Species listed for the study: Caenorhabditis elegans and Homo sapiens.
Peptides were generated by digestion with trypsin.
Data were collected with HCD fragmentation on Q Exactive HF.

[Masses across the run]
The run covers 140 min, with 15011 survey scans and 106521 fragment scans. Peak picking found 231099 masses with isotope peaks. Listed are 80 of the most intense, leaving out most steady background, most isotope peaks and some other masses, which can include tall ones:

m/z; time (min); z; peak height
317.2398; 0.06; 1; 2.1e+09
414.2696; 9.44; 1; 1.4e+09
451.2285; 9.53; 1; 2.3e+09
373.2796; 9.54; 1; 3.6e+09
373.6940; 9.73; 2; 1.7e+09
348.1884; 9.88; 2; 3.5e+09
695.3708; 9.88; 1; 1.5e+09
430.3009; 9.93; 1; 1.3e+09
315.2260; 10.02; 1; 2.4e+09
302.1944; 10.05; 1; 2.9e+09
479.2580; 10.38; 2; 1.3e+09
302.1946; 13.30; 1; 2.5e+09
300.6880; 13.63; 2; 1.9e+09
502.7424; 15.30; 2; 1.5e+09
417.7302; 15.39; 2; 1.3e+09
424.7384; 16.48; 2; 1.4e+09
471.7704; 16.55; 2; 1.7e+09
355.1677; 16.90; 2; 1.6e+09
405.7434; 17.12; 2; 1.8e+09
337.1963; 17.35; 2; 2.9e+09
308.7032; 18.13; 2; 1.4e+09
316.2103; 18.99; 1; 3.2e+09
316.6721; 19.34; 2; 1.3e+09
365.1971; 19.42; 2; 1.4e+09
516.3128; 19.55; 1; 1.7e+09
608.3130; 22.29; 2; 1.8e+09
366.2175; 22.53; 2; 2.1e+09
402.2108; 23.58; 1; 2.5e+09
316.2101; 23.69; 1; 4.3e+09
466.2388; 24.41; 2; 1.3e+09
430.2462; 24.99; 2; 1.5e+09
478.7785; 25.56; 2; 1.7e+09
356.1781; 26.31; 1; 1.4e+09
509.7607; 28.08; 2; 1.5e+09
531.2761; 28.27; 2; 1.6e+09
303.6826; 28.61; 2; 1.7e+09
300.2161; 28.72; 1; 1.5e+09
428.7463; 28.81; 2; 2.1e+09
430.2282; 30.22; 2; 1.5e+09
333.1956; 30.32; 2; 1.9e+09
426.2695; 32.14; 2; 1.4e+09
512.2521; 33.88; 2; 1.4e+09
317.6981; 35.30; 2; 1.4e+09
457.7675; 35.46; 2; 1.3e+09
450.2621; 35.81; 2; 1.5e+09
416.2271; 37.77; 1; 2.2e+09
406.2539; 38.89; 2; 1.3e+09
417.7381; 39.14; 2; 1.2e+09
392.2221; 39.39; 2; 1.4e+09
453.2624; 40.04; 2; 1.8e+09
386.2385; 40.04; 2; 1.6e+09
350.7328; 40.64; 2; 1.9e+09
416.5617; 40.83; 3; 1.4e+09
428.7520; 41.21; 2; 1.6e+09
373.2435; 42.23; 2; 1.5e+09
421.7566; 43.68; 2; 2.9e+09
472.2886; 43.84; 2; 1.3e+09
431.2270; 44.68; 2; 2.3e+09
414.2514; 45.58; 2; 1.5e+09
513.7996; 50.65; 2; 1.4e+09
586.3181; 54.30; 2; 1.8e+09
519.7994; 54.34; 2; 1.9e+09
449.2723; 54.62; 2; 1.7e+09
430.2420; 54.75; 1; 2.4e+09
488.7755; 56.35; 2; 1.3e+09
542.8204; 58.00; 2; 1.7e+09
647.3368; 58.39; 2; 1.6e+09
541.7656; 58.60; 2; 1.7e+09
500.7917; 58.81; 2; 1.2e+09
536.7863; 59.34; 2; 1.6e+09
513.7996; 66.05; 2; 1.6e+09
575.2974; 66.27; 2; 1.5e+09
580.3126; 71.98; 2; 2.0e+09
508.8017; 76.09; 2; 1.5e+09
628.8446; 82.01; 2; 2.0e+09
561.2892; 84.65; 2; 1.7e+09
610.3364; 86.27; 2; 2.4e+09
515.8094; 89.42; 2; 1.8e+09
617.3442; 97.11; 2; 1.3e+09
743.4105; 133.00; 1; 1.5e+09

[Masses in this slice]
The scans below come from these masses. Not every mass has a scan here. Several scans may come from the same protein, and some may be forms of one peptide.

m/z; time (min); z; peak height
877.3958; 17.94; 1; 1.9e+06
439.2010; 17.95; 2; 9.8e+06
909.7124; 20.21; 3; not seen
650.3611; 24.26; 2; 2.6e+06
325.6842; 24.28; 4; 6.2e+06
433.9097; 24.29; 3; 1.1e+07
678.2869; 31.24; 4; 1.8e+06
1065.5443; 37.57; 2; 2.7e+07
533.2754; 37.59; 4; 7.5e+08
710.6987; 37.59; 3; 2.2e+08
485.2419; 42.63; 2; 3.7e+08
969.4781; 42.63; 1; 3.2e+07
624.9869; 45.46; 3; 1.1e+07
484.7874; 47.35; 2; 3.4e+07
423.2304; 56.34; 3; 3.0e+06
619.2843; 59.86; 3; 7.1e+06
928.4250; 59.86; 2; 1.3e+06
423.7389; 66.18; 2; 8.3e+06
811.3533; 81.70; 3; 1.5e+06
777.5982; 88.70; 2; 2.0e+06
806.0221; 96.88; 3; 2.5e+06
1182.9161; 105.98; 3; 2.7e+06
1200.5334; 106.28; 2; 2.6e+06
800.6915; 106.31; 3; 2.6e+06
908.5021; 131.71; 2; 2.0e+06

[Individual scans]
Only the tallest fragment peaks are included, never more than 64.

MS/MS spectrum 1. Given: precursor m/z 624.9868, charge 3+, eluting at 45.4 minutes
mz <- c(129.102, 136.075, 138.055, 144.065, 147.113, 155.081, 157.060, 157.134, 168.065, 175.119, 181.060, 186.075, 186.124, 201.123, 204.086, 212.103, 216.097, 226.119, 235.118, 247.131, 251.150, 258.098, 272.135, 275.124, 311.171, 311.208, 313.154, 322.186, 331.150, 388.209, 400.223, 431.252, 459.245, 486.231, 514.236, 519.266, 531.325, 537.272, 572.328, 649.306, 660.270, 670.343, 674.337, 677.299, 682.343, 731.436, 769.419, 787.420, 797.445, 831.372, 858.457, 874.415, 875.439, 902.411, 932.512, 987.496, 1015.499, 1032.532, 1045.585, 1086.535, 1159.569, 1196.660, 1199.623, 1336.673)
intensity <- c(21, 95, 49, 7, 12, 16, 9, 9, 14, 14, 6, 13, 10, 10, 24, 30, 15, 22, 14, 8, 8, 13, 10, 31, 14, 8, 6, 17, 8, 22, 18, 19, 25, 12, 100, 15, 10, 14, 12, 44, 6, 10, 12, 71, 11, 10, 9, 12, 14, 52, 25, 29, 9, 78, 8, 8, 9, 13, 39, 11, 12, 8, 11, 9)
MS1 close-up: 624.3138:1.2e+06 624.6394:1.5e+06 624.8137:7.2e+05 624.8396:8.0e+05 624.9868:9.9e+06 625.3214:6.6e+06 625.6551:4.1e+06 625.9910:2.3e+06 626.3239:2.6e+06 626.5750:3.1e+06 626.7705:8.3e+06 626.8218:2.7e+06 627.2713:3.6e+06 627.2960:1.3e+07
First choice: RDQNYPGAIAIHHPNVA - 0.99
Fragment ions:
b4	514.236
imm. Y	136.075
b8	902.411
b5	677.299
b7	831.372
a5	649.306
internal HH	275.124
internal PN	212.103
a8	874.415
y8	858.457
internal AIHH	459.245
internal PGA	226.119
internal IHH	388.209
y4	400.223
internal AIH	322.186
internal PG	155.081
y5	537.272
internal HP	235.118
internal PNV	311.171
y6	674.337
y7	787.420
b11	1199.623
b10	1086.535
b2	272.135
b9	1015.499
b12	1336.673
internal HH-CO	247.131
a9	987.496
y12	1196.660
internal IH	251.150
b5-NH3	660.270

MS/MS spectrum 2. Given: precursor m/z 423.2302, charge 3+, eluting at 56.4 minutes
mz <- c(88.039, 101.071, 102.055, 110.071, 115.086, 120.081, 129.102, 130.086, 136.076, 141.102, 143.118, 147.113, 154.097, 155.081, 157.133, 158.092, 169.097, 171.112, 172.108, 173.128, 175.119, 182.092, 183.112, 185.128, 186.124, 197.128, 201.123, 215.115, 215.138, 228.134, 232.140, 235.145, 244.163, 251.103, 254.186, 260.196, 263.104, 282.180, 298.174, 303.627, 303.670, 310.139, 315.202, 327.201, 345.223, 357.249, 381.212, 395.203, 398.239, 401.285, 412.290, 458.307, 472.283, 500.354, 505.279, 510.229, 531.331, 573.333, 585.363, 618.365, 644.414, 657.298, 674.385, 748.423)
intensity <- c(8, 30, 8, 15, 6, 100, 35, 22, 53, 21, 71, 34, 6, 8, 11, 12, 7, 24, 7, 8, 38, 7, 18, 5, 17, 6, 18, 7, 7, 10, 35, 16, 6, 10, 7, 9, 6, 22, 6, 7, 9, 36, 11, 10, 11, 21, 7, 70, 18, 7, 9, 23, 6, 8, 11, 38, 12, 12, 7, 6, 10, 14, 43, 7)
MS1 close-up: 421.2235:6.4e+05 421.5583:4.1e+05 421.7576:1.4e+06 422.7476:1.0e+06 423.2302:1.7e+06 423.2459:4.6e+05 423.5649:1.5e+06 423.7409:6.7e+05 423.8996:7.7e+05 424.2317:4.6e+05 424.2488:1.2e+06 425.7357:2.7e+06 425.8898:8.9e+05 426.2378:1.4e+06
First choice: [Carbamidomethyl]-LKLAQFDYGR - 0.60; else LK[Carbamidomethyl]LAQFDYGR - 0.25
Localization is not certain.
Fragment ions, taking the likeliest candidate:
imm. F	120.081
a1	143.118
y3	395.203
imm. Y	136.076
y4	510.229
y1	175.119
y2	232.140
imm. Q	101.071
b1	171.112
b2-NH3	282.180
b2-H2O++	141.102
y5	657.298
y1-NH3	158.092
internal LA-CO	157.133
b3	412.290
imm. D	88.039
y2-NH3	215.115
internal FD	263.104
internal LA	185.128

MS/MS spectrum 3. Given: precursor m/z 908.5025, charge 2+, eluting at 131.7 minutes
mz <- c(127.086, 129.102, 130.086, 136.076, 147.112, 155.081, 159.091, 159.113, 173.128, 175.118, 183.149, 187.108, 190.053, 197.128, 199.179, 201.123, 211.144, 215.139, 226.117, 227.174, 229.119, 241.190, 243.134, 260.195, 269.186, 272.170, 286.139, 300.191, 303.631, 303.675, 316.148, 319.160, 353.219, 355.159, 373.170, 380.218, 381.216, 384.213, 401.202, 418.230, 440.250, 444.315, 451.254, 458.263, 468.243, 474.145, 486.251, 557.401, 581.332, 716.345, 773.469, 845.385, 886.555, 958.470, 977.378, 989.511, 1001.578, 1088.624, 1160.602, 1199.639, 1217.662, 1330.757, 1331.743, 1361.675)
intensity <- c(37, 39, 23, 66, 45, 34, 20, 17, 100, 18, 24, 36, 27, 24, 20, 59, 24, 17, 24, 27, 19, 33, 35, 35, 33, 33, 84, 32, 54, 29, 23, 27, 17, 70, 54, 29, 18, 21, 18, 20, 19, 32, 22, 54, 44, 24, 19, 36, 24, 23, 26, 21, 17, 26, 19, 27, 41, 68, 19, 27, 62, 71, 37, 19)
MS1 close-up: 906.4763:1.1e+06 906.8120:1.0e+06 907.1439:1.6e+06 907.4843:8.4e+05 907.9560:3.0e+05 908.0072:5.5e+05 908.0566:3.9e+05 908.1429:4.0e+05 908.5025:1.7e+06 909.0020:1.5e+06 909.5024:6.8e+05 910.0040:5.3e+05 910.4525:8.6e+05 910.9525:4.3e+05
First choice: SLDGLLESDLTDLAILK - 0.99
Fragment ions:
a2	173.128
internal LDG	286.139
y12	1330.757
b4-H2O	355.159
y10	1088.624
y11	1217.662
b2	201.123
b4	373.170
y1	147.112
b5-H2O	468.243
y9	1001.578
y1-H2O	129.102
y5	557.401
internal LE	243.134
y2	260.195
y4	444.315
y11-H2O	1199.639
internal LL	227.174
y7	773.469
internal LT-H2O	197.128
b6-H2O	581.332
y1-NH3	130.086
b3	316.148
internal LL-CO	199.179
b5	486.251
internal LD	229.119
internal TDLA	401.202
y8	886.555
internal LT	215.139

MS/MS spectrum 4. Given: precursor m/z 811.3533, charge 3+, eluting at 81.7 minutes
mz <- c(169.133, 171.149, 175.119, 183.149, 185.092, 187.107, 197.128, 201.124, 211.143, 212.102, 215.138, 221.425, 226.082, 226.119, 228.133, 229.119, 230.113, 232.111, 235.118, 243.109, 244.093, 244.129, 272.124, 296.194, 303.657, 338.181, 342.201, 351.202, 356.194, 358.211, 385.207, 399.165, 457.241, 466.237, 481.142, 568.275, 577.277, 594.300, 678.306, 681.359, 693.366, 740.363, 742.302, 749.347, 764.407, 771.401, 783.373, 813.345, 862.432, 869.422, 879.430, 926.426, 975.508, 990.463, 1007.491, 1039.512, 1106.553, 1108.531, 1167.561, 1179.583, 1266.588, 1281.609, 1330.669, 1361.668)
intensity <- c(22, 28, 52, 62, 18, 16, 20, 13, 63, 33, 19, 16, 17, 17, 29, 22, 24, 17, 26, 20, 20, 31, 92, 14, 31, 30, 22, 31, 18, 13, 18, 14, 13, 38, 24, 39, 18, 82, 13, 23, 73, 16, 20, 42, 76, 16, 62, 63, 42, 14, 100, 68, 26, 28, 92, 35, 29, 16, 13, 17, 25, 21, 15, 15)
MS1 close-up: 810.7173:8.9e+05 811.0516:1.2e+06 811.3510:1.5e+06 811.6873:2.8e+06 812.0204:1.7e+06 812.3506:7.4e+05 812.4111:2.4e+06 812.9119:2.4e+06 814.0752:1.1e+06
First choice: DGVLTEAM[Oxidation]M[Oxidation]DAC[Carbamidomethyl]VQDAVQQYR - 0.99
Fragment ions:
y7	879.430
b3	272.124
y8	1007.491
y4	594.300
y6	764.407
y5	693.366
y1	175.119
y3	466.237
a3	244.129
y2	338.181
y9	1106.553
y8-NH3	990.463
y10	1266.588
internal AM[Oxidation]M[Oxidation]D	481.142
y4-NH3	577.277
internal VQQ	356.194
b4	385.207

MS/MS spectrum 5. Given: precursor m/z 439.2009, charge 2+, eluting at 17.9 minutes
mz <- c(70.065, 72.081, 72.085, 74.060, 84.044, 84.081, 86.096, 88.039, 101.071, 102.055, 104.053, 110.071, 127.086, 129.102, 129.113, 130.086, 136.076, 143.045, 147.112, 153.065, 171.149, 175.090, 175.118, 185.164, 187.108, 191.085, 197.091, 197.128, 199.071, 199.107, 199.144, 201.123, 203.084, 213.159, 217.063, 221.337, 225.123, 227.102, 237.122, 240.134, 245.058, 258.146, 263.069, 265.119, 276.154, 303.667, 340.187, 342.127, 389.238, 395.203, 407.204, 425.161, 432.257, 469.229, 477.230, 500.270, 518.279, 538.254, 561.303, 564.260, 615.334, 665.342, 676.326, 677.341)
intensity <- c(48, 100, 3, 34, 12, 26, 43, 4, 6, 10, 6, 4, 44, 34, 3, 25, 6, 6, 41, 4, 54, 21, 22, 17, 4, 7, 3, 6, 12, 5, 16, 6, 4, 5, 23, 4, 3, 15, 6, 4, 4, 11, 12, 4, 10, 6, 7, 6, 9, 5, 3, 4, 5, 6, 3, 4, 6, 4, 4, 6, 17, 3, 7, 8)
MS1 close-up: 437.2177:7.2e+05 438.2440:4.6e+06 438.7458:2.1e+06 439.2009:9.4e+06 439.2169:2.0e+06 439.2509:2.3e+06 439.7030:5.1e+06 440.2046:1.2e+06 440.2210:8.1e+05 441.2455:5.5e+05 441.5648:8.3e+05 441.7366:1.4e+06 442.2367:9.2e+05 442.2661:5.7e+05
First choice: M[Oxidation]DPELEK - 0.99
Fragment ions:
imm. P	70.065
imm. L/I	86.096
y1	147.112
y1-H2O	129.102
imm. K-NH3	84.081
y1-NH3	130.086
y5	615.334
b2-CH4SO	199.071
b2	263.069
imm. E-H2O	84.044
y2-H2O	258.146
imm. E	102.055
y2	276.154
y3	389.238
internal PEL	340.187
internal DPE	342.127
internal PELE	469.229
imm. M	104.053
y4	518.279
y4-H2O	500.270
imm. D	88.039
b2-H2O	245.058
parent-CH4SO++	407.204

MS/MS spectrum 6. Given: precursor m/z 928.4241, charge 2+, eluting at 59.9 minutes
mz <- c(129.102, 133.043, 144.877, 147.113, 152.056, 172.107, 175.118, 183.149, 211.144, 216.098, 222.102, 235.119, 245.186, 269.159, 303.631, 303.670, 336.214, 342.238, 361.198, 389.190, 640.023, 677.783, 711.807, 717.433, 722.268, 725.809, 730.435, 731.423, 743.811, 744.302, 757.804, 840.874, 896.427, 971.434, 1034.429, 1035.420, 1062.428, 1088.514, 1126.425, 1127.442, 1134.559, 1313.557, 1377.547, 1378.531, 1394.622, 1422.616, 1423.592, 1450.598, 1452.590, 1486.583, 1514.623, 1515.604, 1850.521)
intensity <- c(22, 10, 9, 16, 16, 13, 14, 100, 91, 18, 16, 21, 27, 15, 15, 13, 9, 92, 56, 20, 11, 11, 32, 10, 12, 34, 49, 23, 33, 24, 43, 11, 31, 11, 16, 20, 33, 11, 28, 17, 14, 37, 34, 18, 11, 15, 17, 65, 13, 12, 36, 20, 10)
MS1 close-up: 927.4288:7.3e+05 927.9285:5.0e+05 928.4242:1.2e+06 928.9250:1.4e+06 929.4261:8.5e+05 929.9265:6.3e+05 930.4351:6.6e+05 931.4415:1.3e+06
First choice: M[Oxidation]SC[Carbamidomethyl]GGGRPFC[Carbamidomethyl]PPGHPLL - 0.90
Fragment ions:
y3	342.238
b14-CH4SO	1450.598
y7	730.435
b14++	757.804
b13-CH4SO	1313.557
b14	1514.623
b13	1377.547
b10-CH4SO	1062.428
parent-CH4SO++	896.427
b10	1126.425
y2	245.186
internal PPGH	389.190
y10	1134.559
b7	722.268
imm. C(cam)	133.043

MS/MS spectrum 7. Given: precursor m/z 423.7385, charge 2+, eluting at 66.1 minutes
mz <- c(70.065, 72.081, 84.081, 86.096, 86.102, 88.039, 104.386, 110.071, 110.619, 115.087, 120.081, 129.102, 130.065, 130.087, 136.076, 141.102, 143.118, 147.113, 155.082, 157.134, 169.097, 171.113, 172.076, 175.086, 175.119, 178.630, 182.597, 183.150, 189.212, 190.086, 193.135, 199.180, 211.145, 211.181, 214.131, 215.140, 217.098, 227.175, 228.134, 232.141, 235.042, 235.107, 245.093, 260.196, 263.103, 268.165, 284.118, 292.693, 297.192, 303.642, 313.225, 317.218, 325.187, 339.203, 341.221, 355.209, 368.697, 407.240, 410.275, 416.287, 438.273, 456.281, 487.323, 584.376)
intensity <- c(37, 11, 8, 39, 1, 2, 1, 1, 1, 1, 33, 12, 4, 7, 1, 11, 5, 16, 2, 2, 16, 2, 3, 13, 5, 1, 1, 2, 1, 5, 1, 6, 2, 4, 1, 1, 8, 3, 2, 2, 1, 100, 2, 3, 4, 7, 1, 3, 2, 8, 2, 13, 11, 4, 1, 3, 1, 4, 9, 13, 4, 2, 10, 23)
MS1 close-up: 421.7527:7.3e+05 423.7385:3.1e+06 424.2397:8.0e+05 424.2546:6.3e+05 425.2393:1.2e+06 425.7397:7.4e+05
First choice: DFPAVGLK - 0.99
Fragment ions:
a2	235.107
imm. L/I	86.096
imm. P	70.065
imm. F	120.081
y6	584.376
y1	147.113
internal PA	169.097
y4	416.287
y3	317.218
y1-H2O	129.102
internal PA-CO	141.102
imm. V	72.081
internal PAVG	325.187
y5	487.323
imm. K-NH3	84.081
internal PAV	268.165
y1-NH3	130.087
internal AV-CO	143.118
internal PAVGL	438.273
b2	263.103
y2	260.196
y6++	292.693
internal AV	171.113
a1	88.039
b2-H2O	245.093
internal AVG	228.134

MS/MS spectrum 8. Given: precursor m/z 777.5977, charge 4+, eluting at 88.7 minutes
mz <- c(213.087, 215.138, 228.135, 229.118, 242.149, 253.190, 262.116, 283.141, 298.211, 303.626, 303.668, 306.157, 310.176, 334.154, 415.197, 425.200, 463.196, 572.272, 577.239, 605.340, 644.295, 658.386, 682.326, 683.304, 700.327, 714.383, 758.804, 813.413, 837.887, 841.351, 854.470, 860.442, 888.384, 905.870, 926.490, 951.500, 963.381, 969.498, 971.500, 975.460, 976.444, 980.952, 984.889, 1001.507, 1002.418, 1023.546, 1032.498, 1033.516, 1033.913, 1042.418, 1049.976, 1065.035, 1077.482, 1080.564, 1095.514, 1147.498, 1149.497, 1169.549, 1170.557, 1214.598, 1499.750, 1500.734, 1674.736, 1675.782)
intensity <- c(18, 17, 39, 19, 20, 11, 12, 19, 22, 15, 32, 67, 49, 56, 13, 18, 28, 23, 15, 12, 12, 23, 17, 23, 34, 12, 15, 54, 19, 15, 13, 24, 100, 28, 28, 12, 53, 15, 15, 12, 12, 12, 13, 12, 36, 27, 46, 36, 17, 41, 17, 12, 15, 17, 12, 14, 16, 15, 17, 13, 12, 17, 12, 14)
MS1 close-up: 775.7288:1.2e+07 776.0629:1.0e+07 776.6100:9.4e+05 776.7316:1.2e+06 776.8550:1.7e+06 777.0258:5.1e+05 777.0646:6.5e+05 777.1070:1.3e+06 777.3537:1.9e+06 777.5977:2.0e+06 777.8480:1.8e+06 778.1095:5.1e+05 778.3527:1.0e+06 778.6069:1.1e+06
First choice: DGLSDERGRDDC[Carbamidomethyl]GTFEDTGPLLQFDYK with an M+1 precursor - 0.90
Fragment ions:
y6	813.413
b17++	963.381
y2	310.176
b19++	1042.418
y5	700.327
b16++	905.870
y7	926.490
y8	1023.546
y4	572.272
y5-NH3	683.304
y3	425.200
y5-H2O	682.326
b19-NH3++	1033.913
y9	1080.564
b14-H2O++	758.804
b15++	841.351
b21++	1147.498
internal PLLQFD	714.383

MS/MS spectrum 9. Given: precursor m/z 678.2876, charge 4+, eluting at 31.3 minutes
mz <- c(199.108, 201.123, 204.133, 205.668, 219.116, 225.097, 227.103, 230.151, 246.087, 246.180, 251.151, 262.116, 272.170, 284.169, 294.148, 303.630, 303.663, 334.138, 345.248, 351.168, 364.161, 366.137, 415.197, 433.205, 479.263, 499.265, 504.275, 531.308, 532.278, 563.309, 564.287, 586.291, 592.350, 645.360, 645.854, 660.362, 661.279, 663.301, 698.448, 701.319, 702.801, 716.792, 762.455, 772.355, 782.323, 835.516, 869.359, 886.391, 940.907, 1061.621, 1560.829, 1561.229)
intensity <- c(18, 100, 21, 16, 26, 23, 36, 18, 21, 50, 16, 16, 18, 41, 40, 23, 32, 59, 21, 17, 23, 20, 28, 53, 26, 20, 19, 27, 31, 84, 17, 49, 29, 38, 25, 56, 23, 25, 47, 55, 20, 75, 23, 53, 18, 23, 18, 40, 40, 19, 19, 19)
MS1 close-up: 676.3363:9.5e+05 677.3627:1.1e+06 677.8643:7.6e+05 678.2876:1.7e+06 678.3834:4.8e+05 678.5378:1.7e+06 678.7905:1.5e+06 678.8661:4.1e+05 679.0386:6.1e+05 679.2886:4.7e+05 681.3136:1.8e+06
First choice: HSDDNGQNHLEGQMNFNADSSQHK - 0.90
Fragment ions:
b13++	716.792
y6	701.319
y7	772.355
y5	586.291
y2	284.169
y8	886.391
b2	225.097
y4	499.265
y8-NH3	869.359
b14++	782.323
y6++	351.168

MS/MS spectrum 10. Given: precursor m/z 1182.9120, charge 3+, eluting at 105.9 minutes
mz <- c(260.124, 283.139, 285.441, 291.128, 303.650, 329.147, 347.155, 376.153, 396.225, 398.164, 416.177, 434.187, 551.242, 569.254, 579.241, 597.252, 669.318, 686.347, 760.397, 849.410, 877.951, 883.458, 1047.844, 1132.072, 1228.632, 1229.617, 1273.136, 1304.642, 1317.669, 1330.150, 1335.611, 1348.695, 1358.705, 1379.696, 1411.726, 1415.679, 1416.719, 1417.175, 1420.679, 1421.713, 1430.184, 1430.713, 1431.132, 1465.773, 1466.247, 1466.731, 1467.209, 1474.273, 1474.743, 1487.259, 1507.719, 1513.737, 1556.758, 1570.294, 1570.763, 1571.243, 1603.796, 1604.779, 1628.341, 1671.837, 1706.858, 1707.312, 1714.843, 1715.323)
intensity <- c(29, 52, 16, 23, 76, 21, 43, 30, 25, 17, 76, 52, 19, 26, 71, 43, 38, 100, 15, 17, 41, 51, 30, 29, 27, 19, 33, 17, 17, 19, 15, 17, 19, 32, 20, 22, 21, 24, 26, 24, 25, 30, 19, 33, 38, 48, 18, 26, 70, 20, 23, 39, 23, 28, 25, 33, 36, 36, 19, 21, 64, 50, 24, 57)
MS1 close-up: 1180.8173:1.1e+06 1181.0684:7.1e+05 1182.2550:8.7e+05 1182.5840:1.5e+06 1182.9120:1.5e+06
First choice: not identified

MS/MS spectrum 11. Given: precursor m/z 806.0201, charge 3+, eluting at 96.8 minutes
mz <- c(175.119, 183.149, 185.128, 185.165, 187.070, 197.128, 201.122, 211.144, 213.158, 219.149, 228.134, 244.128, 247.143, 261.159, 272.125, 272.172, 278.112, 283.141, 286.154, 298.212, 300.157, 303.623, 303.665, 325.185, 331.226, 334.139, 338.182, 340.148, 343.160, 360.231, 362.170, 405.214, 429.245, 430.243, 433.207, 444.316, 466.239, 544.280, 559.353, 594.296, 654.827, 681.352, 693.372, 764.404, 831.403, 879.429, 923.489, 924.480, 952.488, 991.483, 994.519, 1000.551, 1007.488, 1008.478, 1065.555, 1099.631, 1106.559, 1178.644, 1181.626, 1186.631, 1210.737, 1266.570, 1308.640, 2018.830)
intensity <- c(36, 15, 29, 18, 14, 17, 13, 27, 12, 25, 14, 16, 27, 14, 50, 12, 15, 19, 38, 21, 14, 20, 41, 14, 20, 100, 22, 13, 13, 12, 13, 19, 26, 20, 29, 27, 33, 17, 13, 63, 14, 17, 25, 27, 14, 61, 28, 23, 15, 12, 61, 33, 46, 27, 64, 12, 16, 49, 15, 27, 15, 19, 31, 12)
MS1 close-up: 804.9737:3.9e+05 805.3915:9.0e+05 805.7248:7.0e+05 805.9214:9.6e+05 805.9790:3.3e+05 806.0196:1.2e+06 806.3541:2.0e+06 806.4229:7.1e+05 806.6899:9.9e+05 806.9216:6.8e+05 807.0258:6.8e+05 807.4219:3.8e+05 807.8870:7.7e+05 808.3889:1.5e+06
Relative to scan 4, the neutral mass is about 16.00 Da lighter. Shared peaks include that scan's y2, y3, y4, y5, y6, y7, y8 and y9.
First choice: DGVLTEAM[Oxidation]MDAC[Carbamidomethyl]VQDAVQQYR - 0.55; else DGVLTEAMM[Oxidation]DAC[Carbamidomethyl]VQDAVQQYR - 0.45
Localization is not certain.
Fragment ions, taking the likeliest candidate:
y4	594.296
y7	879.429
b3	272.125
y8	1007.488
y1	175.119
y3	466.239
y6	764.404
y5	693.372
y2	338.182
a3	244.128
y9	1106.559
internal VQD	343.160
Likely co-fragmented peptide: ADFVLAANSYDLAIK, 2+, precursor 805.93. Ions: b2 187.070, b3 334.139, b4 433.207, y4 444.316, y9 994.519, y10 1065.555, y11 1178.644

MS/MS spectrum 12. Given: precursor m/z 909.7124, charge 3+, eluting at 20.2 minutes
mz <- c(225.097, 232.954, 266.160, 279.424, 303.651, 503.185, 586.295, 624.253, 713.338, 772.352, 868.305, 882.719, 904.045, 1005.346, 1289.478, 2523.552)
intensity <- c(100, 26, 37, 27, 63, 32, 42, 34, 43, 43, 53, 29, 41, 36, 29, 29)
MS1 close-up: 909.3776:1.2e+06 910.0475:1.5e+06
First choice: HSDDNGQNHLEGQM[Oxidation]NFNADSSQHK with an M+1 precursor - 0.75; else HSDDNGQNHLEGQM[Oxidation]NFN[Deamidated]ADSSQHK - 0.15
A deamidated peptide is hard to tell from a heavier isotope of the unmodified one.
Fragment ions, taking the likeliest candidate:
b2	225.097
b8	868.305
y7	772.352
y5	586.295
y2-H2O	266.160
b11++	624.253
b9++	503.185

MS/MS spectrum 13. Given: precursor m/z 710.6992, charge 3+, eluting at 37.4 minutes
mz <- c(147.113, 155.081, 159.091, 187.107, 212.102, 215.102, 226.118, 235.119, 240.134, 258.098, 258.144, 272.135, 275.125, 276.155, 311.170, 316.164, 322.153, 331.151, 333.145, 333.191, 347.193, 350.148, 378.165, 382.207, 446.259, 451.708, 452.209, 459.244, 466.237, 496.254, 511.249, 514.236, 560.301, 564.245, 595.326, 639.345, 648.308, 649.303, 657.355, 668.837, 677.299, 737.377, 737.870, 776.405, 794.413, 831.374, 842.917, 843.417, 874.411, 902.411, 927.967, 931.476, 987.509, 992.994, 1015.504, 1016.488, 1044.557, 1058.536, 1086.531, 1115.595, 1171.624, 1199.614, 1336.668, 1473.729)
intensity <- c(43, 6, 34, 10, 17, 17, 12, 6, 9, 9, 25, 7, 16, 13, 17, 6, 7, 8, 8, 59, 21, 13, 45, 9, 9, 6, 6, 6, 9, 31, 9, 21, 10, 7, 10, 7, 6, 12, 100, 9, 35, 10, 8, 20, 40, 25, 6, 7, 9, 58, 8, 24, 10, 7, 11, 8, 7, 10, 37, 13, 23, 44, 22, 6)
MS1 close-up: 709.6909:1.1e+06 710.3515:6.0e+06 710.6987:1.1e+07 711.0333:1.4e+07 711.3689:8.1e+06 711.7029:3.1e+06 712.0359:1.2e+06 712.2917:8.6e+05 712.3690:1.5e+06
Relative to scan 1, this peptide measures about 257.14 Da heavier. The peaks in common include scan 1's b4, b5, b7, b8, b9, b10, b11 and b12. Moved by the same mass: scan 1's y4 to 657.355 (y6 here), y5 to 794.413 (y7 here), y6 to 931.476 (y8 here), y7 to 1044.557 (y9 here), y8 to 1115.595 (y10 here).
First choice: RDQNYPGAIAIHHPNVAEK - 0.99
Fragment ions:
y6	657.355
b8	902.411
b11	1199.614
y1	147.113
y7	794.413
b10	1086.531
b5	677.299
b7	831.374
y2-H2O	258.144
y8	931.476
a11	1171.624
b12	1336.668
y3	347.193
b4	514.236
y7-H2O	776.405
internal PN	212.102
internal PNV	311.170
internal HH	275.125
y2	276.155
y10	1115.595
a5	649.303
internal PGA	226.118
b9	1015.504
a10	1058.536
y5	560.301
b13++	737.377
a8	874.411
internal PNVAE	511.249
internal PNVA	382.207
b12++	668.837
y4	446.259
y8++	466.237
b17++	927.967
b15++ iso1	843.417
y9	1044.557
b2	272.135
y6-H2O	639.345
b15++	842.917
b8++ iso1	452.209
b13	1473.729
b8++	451.708
internal PG	155.081
internal AIHH	459.244
internal HP	235.119

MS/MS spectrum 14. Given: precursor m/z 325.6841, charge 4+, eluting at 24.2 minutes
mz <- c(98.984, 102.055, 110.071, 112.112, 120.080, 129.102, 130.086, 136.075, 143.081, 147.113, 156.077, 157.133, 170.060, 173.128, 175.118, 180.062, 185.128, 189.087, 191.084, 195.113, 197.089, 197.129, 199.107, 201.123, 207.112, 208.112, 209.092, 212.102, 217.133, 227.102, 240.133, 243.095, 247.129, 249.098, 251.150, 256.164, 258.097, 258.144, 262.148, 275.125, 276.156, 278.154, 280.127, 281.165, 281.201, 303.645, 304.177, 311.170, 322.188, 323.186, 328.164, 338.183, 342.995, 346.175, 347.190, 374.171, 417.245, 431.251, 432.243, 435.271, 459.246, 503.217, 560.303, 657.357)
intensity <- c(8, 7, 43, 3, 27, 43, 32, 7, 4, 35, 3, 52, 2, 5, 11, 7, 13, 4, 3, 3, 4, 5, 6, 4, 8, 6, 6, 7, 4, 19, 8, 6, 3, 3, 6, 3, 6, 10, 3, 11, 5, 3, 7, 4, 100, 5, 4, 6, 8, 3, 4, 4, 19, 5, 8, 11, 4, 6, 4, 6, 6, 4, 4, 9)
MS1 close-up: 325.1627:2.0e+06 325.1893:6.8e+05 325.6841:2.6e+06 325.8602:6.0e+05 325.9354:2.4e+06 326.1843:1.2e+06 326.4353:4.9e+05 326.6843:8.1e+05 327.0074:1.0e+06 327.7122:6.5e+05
Against scan 13, the neutral mass is about 830.37 Da lighter. Shared peaks include scan 13's y1, y2, y3, y5 and y6. Moved by the same mass, divided by the ion's charge: that scan's b10 to 256.164 (b3 here), b13++ to 322.188 (b6++ here).
First choice: AIAIHHPNVAEK - 0.99
Fragment ions:
a2	157.133
y1-H2O	129.102
imm. H	110.071
y1	147.113
y1-NH3	130.086
b2	185.128
y2-H2O	258.144
y6	657.357
b6++	322.188
y3	347.190
imm. E	102.055
internal AIHH	459.246
internal IAIH	435.271
internal PNV	311.170
y2	276.156
y5	560.303
b3	256.164

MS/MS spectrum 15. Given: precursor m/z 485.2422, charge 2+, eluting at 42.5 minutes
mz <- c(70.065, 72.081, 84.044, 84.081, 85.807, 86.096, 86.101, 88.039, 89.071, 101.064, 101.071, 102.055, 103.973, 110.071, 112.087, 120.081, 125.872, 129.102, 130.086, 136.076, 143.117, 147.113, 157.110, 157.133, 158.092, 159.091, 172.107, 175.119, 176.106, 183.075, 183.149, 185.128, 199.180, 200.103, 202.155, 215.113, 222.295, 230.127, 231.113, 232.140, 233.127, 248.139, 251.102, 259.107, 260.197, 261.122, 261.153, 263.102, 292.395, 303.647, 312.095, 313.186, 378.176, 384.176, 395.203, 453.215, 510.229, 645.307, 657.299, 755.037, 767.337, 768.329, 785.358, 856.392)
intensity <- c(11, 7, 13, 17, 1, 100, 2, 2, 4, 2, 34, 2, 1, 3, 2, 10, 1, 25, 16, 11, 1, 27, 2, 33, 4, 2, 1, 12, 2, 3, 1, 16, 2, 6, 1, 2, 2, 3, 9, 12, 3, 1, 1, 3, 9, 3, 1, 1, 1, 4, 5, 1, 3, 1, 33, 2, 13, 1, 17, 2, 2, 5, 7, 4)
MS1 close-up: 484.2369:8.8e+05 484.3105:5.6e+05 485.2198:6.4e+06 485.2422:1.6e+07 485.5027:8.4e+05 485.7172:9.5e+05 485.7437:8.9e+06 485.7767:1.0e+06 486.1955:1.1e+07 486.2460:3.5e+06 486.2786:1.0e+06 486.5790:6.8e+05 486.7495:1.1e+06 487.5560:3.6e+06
First choice: LAQFDYGR - 0.99
Fragment ions:
imm. L/I	86.096
imm. Q	101.071
a2	157.133
y3	395.203
y5	657.299
b2	185.128
y4	510.229
imm. Q-NH3	84.044
y1	175.119
y2	232.140
imm. Y	136.076
imm. F	120.081
y6	785.358
internal AQ	200.103
y6-NH3	768.329
y1-NH3	158.092
y7	856.392
y3-NH3	378.176
y1-H2O	157.110
imm. D	88.039
y2-NH3	215.113
imm. R-NH3	112.087
b3	313.186
y6-H2O++	384.176
internal AQ-CO	172.107
internal FD	263.102

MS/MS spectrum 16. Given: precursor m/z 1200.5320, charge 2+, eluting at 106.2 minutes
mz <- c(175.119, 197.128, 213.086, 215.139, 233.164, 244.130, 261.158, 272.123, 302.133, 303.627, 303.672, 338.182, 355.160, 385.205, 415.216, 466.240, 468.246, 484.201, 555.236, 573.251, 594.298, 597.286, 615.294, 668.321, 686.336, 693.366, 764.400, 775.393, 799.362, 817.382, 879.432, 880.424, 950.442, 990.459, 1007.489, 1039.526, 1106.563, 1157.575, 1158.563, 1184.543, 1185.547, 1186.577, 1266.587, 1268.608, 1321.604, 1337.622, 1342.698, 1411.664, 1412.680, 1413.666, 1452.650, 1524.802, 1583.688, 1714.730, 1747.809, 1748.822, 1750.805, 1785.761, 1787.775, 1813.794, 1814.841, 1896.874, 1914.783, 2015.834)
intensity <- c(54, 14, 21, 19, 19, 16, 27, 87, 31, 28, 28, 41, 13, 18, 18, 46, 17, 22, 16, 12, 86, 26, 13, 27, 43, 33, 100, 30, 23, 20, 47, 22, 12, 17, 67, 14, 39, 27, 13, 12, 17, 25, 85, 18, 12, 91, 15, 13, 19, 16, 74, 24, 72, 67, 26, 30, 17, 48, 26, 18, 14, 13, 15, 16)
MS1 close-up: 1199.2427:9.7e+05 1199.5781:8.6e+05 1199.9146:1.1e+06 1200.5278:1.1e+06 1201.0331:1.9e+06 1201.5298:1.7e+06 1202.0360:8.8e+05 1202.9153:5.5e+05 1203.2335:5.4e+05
Against scan 4, this peptide measures about 31.99 Da lighter. Recurring here: scan 4's y3, y4, y5, y6, y7, y8, y9 and y10.
First choice: DGVLTEAMMDAC[Carbamidomethyl]VQDAVQQYR - 0.99
Fragment ions:
y6	764.400
y11	1337.622
b3	272.123
y4	594.298
y10	1266.587
y12	1452.650
y13	1583.688
y14	1714.730
y8	1007.489
y1	175.119
y15	1785.761
y7	879.432
y3	466.240
b7	686.336
y2	338.182
y9	1106.563
y5	693.366
internal TEA	302.133
b7-H2O	668.321
b6-H2O	597.286
b8-H2O	799.362
b8	817.382
internal LT	215.139
internal LTEA	415.216
b4	385.205
b5-H2O	468.246
y8-NH3	990.459
y17	2015.834
a3	244.130
y16	1914.783
internal LT-H2O	197.128
b6	615.294

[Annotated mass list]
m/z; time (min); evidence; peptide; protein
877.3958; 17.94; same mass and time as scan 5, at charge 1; M[Oxidation]DPELEK; COX16
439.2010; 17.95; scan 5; M[Oxidation]DPELEK; COX16
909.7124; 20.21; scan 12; HSDDNGQNHLEGQM[Oxidation]NFNADSSQHK with an M+1 precursor (uncertain); C1GALT1
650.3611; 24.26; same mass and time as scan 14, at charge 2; AIAIHHPNVAEK; Protease 1 (P15636) of Achromobacter lyticus, a contaminant
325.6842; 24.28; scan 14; AIAIHHPNVAEK; Protease 1 (P15636) of Achromobacter lyticus, a contaminant
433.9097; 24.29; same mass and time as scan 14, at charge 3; AIAIHHPNVAEK; Protease 1 (P15636) of Achromobacter lyticus, a contaminant
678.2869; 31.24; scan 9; HSDDNGQNHLEGQMNFNADSSQHK; C1GALT1
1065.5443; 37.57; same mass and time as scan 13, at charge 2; RDQNYPGAIAIHHPNVAEK; Protease 1 (P15636) of Achromobacter lyticus, a contaminant
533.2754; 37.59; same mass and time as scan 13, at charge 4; RDQNYPGAIAIHHPNVAEK; Protease 1 (P15636) of Achromobacter lyticus, a contaminant
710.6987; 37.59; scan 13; RDQNYPGAIAIHHPNVAEK; Protease 1 (P15636) of Achromobacter lyticus, a contaminant
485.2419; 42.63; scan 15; LAQFDYGR; ATAD3B (or a close relative)
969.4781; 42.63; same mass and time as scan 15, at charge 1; LAQFDYGR; ATAD3B (or a close relative)
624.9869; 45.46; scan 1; RDQNYPGAIAIHHPNVA; Protease 1 (P15636) of Achromobacter lyticus, a contaminant
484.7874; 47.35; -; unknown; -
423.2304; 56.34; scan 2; [Carbamidomethyl]-LKLAQFDYGR (site uncertain); ATAD3B (or a close relative)
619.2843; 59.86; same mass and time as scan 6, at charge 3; M[Oxidation]SC[Carbamidomethyl]GGGRPFC[Carbamidomethyl]PPGHPLL; ATAD3B
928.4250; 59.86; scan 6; M[Oxidation]SC[Carbamidomethyl]GGGRPFC[Carbamidomethyl]PPGHPLL; ATAD3B
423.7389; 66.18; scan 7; DFPAVGLK; C1GALT1
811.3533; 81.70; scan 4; DGVLTEAM[Oxidation]M[Oxidation]DAC[Carbamidomethyl]VQDAVQQYR; ATAD3B
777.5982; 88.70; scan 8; DGLSDERGRDDC[Carbamidomethyl]GTFEDTGPLLQFDYK with an M+1 precursor; RRP1B
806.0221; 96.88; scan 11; DGVLTEAM[Oxidation]MDAC[Carbamidomethyl]VQDAVQQYR (site uncertain); ATAD3B
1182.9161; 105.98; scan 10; unknown; -
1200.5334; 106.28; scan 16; DGVLTEAMMDAC[Carbamidomethyl]VQDAVQQYR; ATAD3B
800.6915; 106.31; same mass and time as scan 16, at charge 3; DGVLTEAMMDAC[Carbamidomethyl]VQDAVQQYR; ATAD3B
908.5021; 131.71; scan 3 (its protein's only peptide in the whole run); SLDGLLESDLTDLAILK; FOXRED2 (rests on one peptide)

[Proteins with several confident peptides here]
- Scans 1, 13 and 14: 3 peptides of Protease 1 (P15636, Achromobacter lyticus), a common contaminant. These scans cover residues 342-360 of its 653 residues.
- Scans 2, 4, 6, 11, 15 and 16: 4 peptides of ATPase family AAA domain-containing protein 3B (ATAD3B, Q5T9A4, Homo sapiens). These scans cover residues 504-513, 546-566 and 632-648 of its 648 residues. 2 of the peptides could also come from a close relative.
- Scans 7, 9 and 12: 2 peptides of Glycoprotein-N-acetylgalactosamine 3-beta-galactosyltransferase 1 (C1GALT1, Q9NS00, Homo sapiens). These scans cover residues 50-73 and 128-135 of its 363 residues.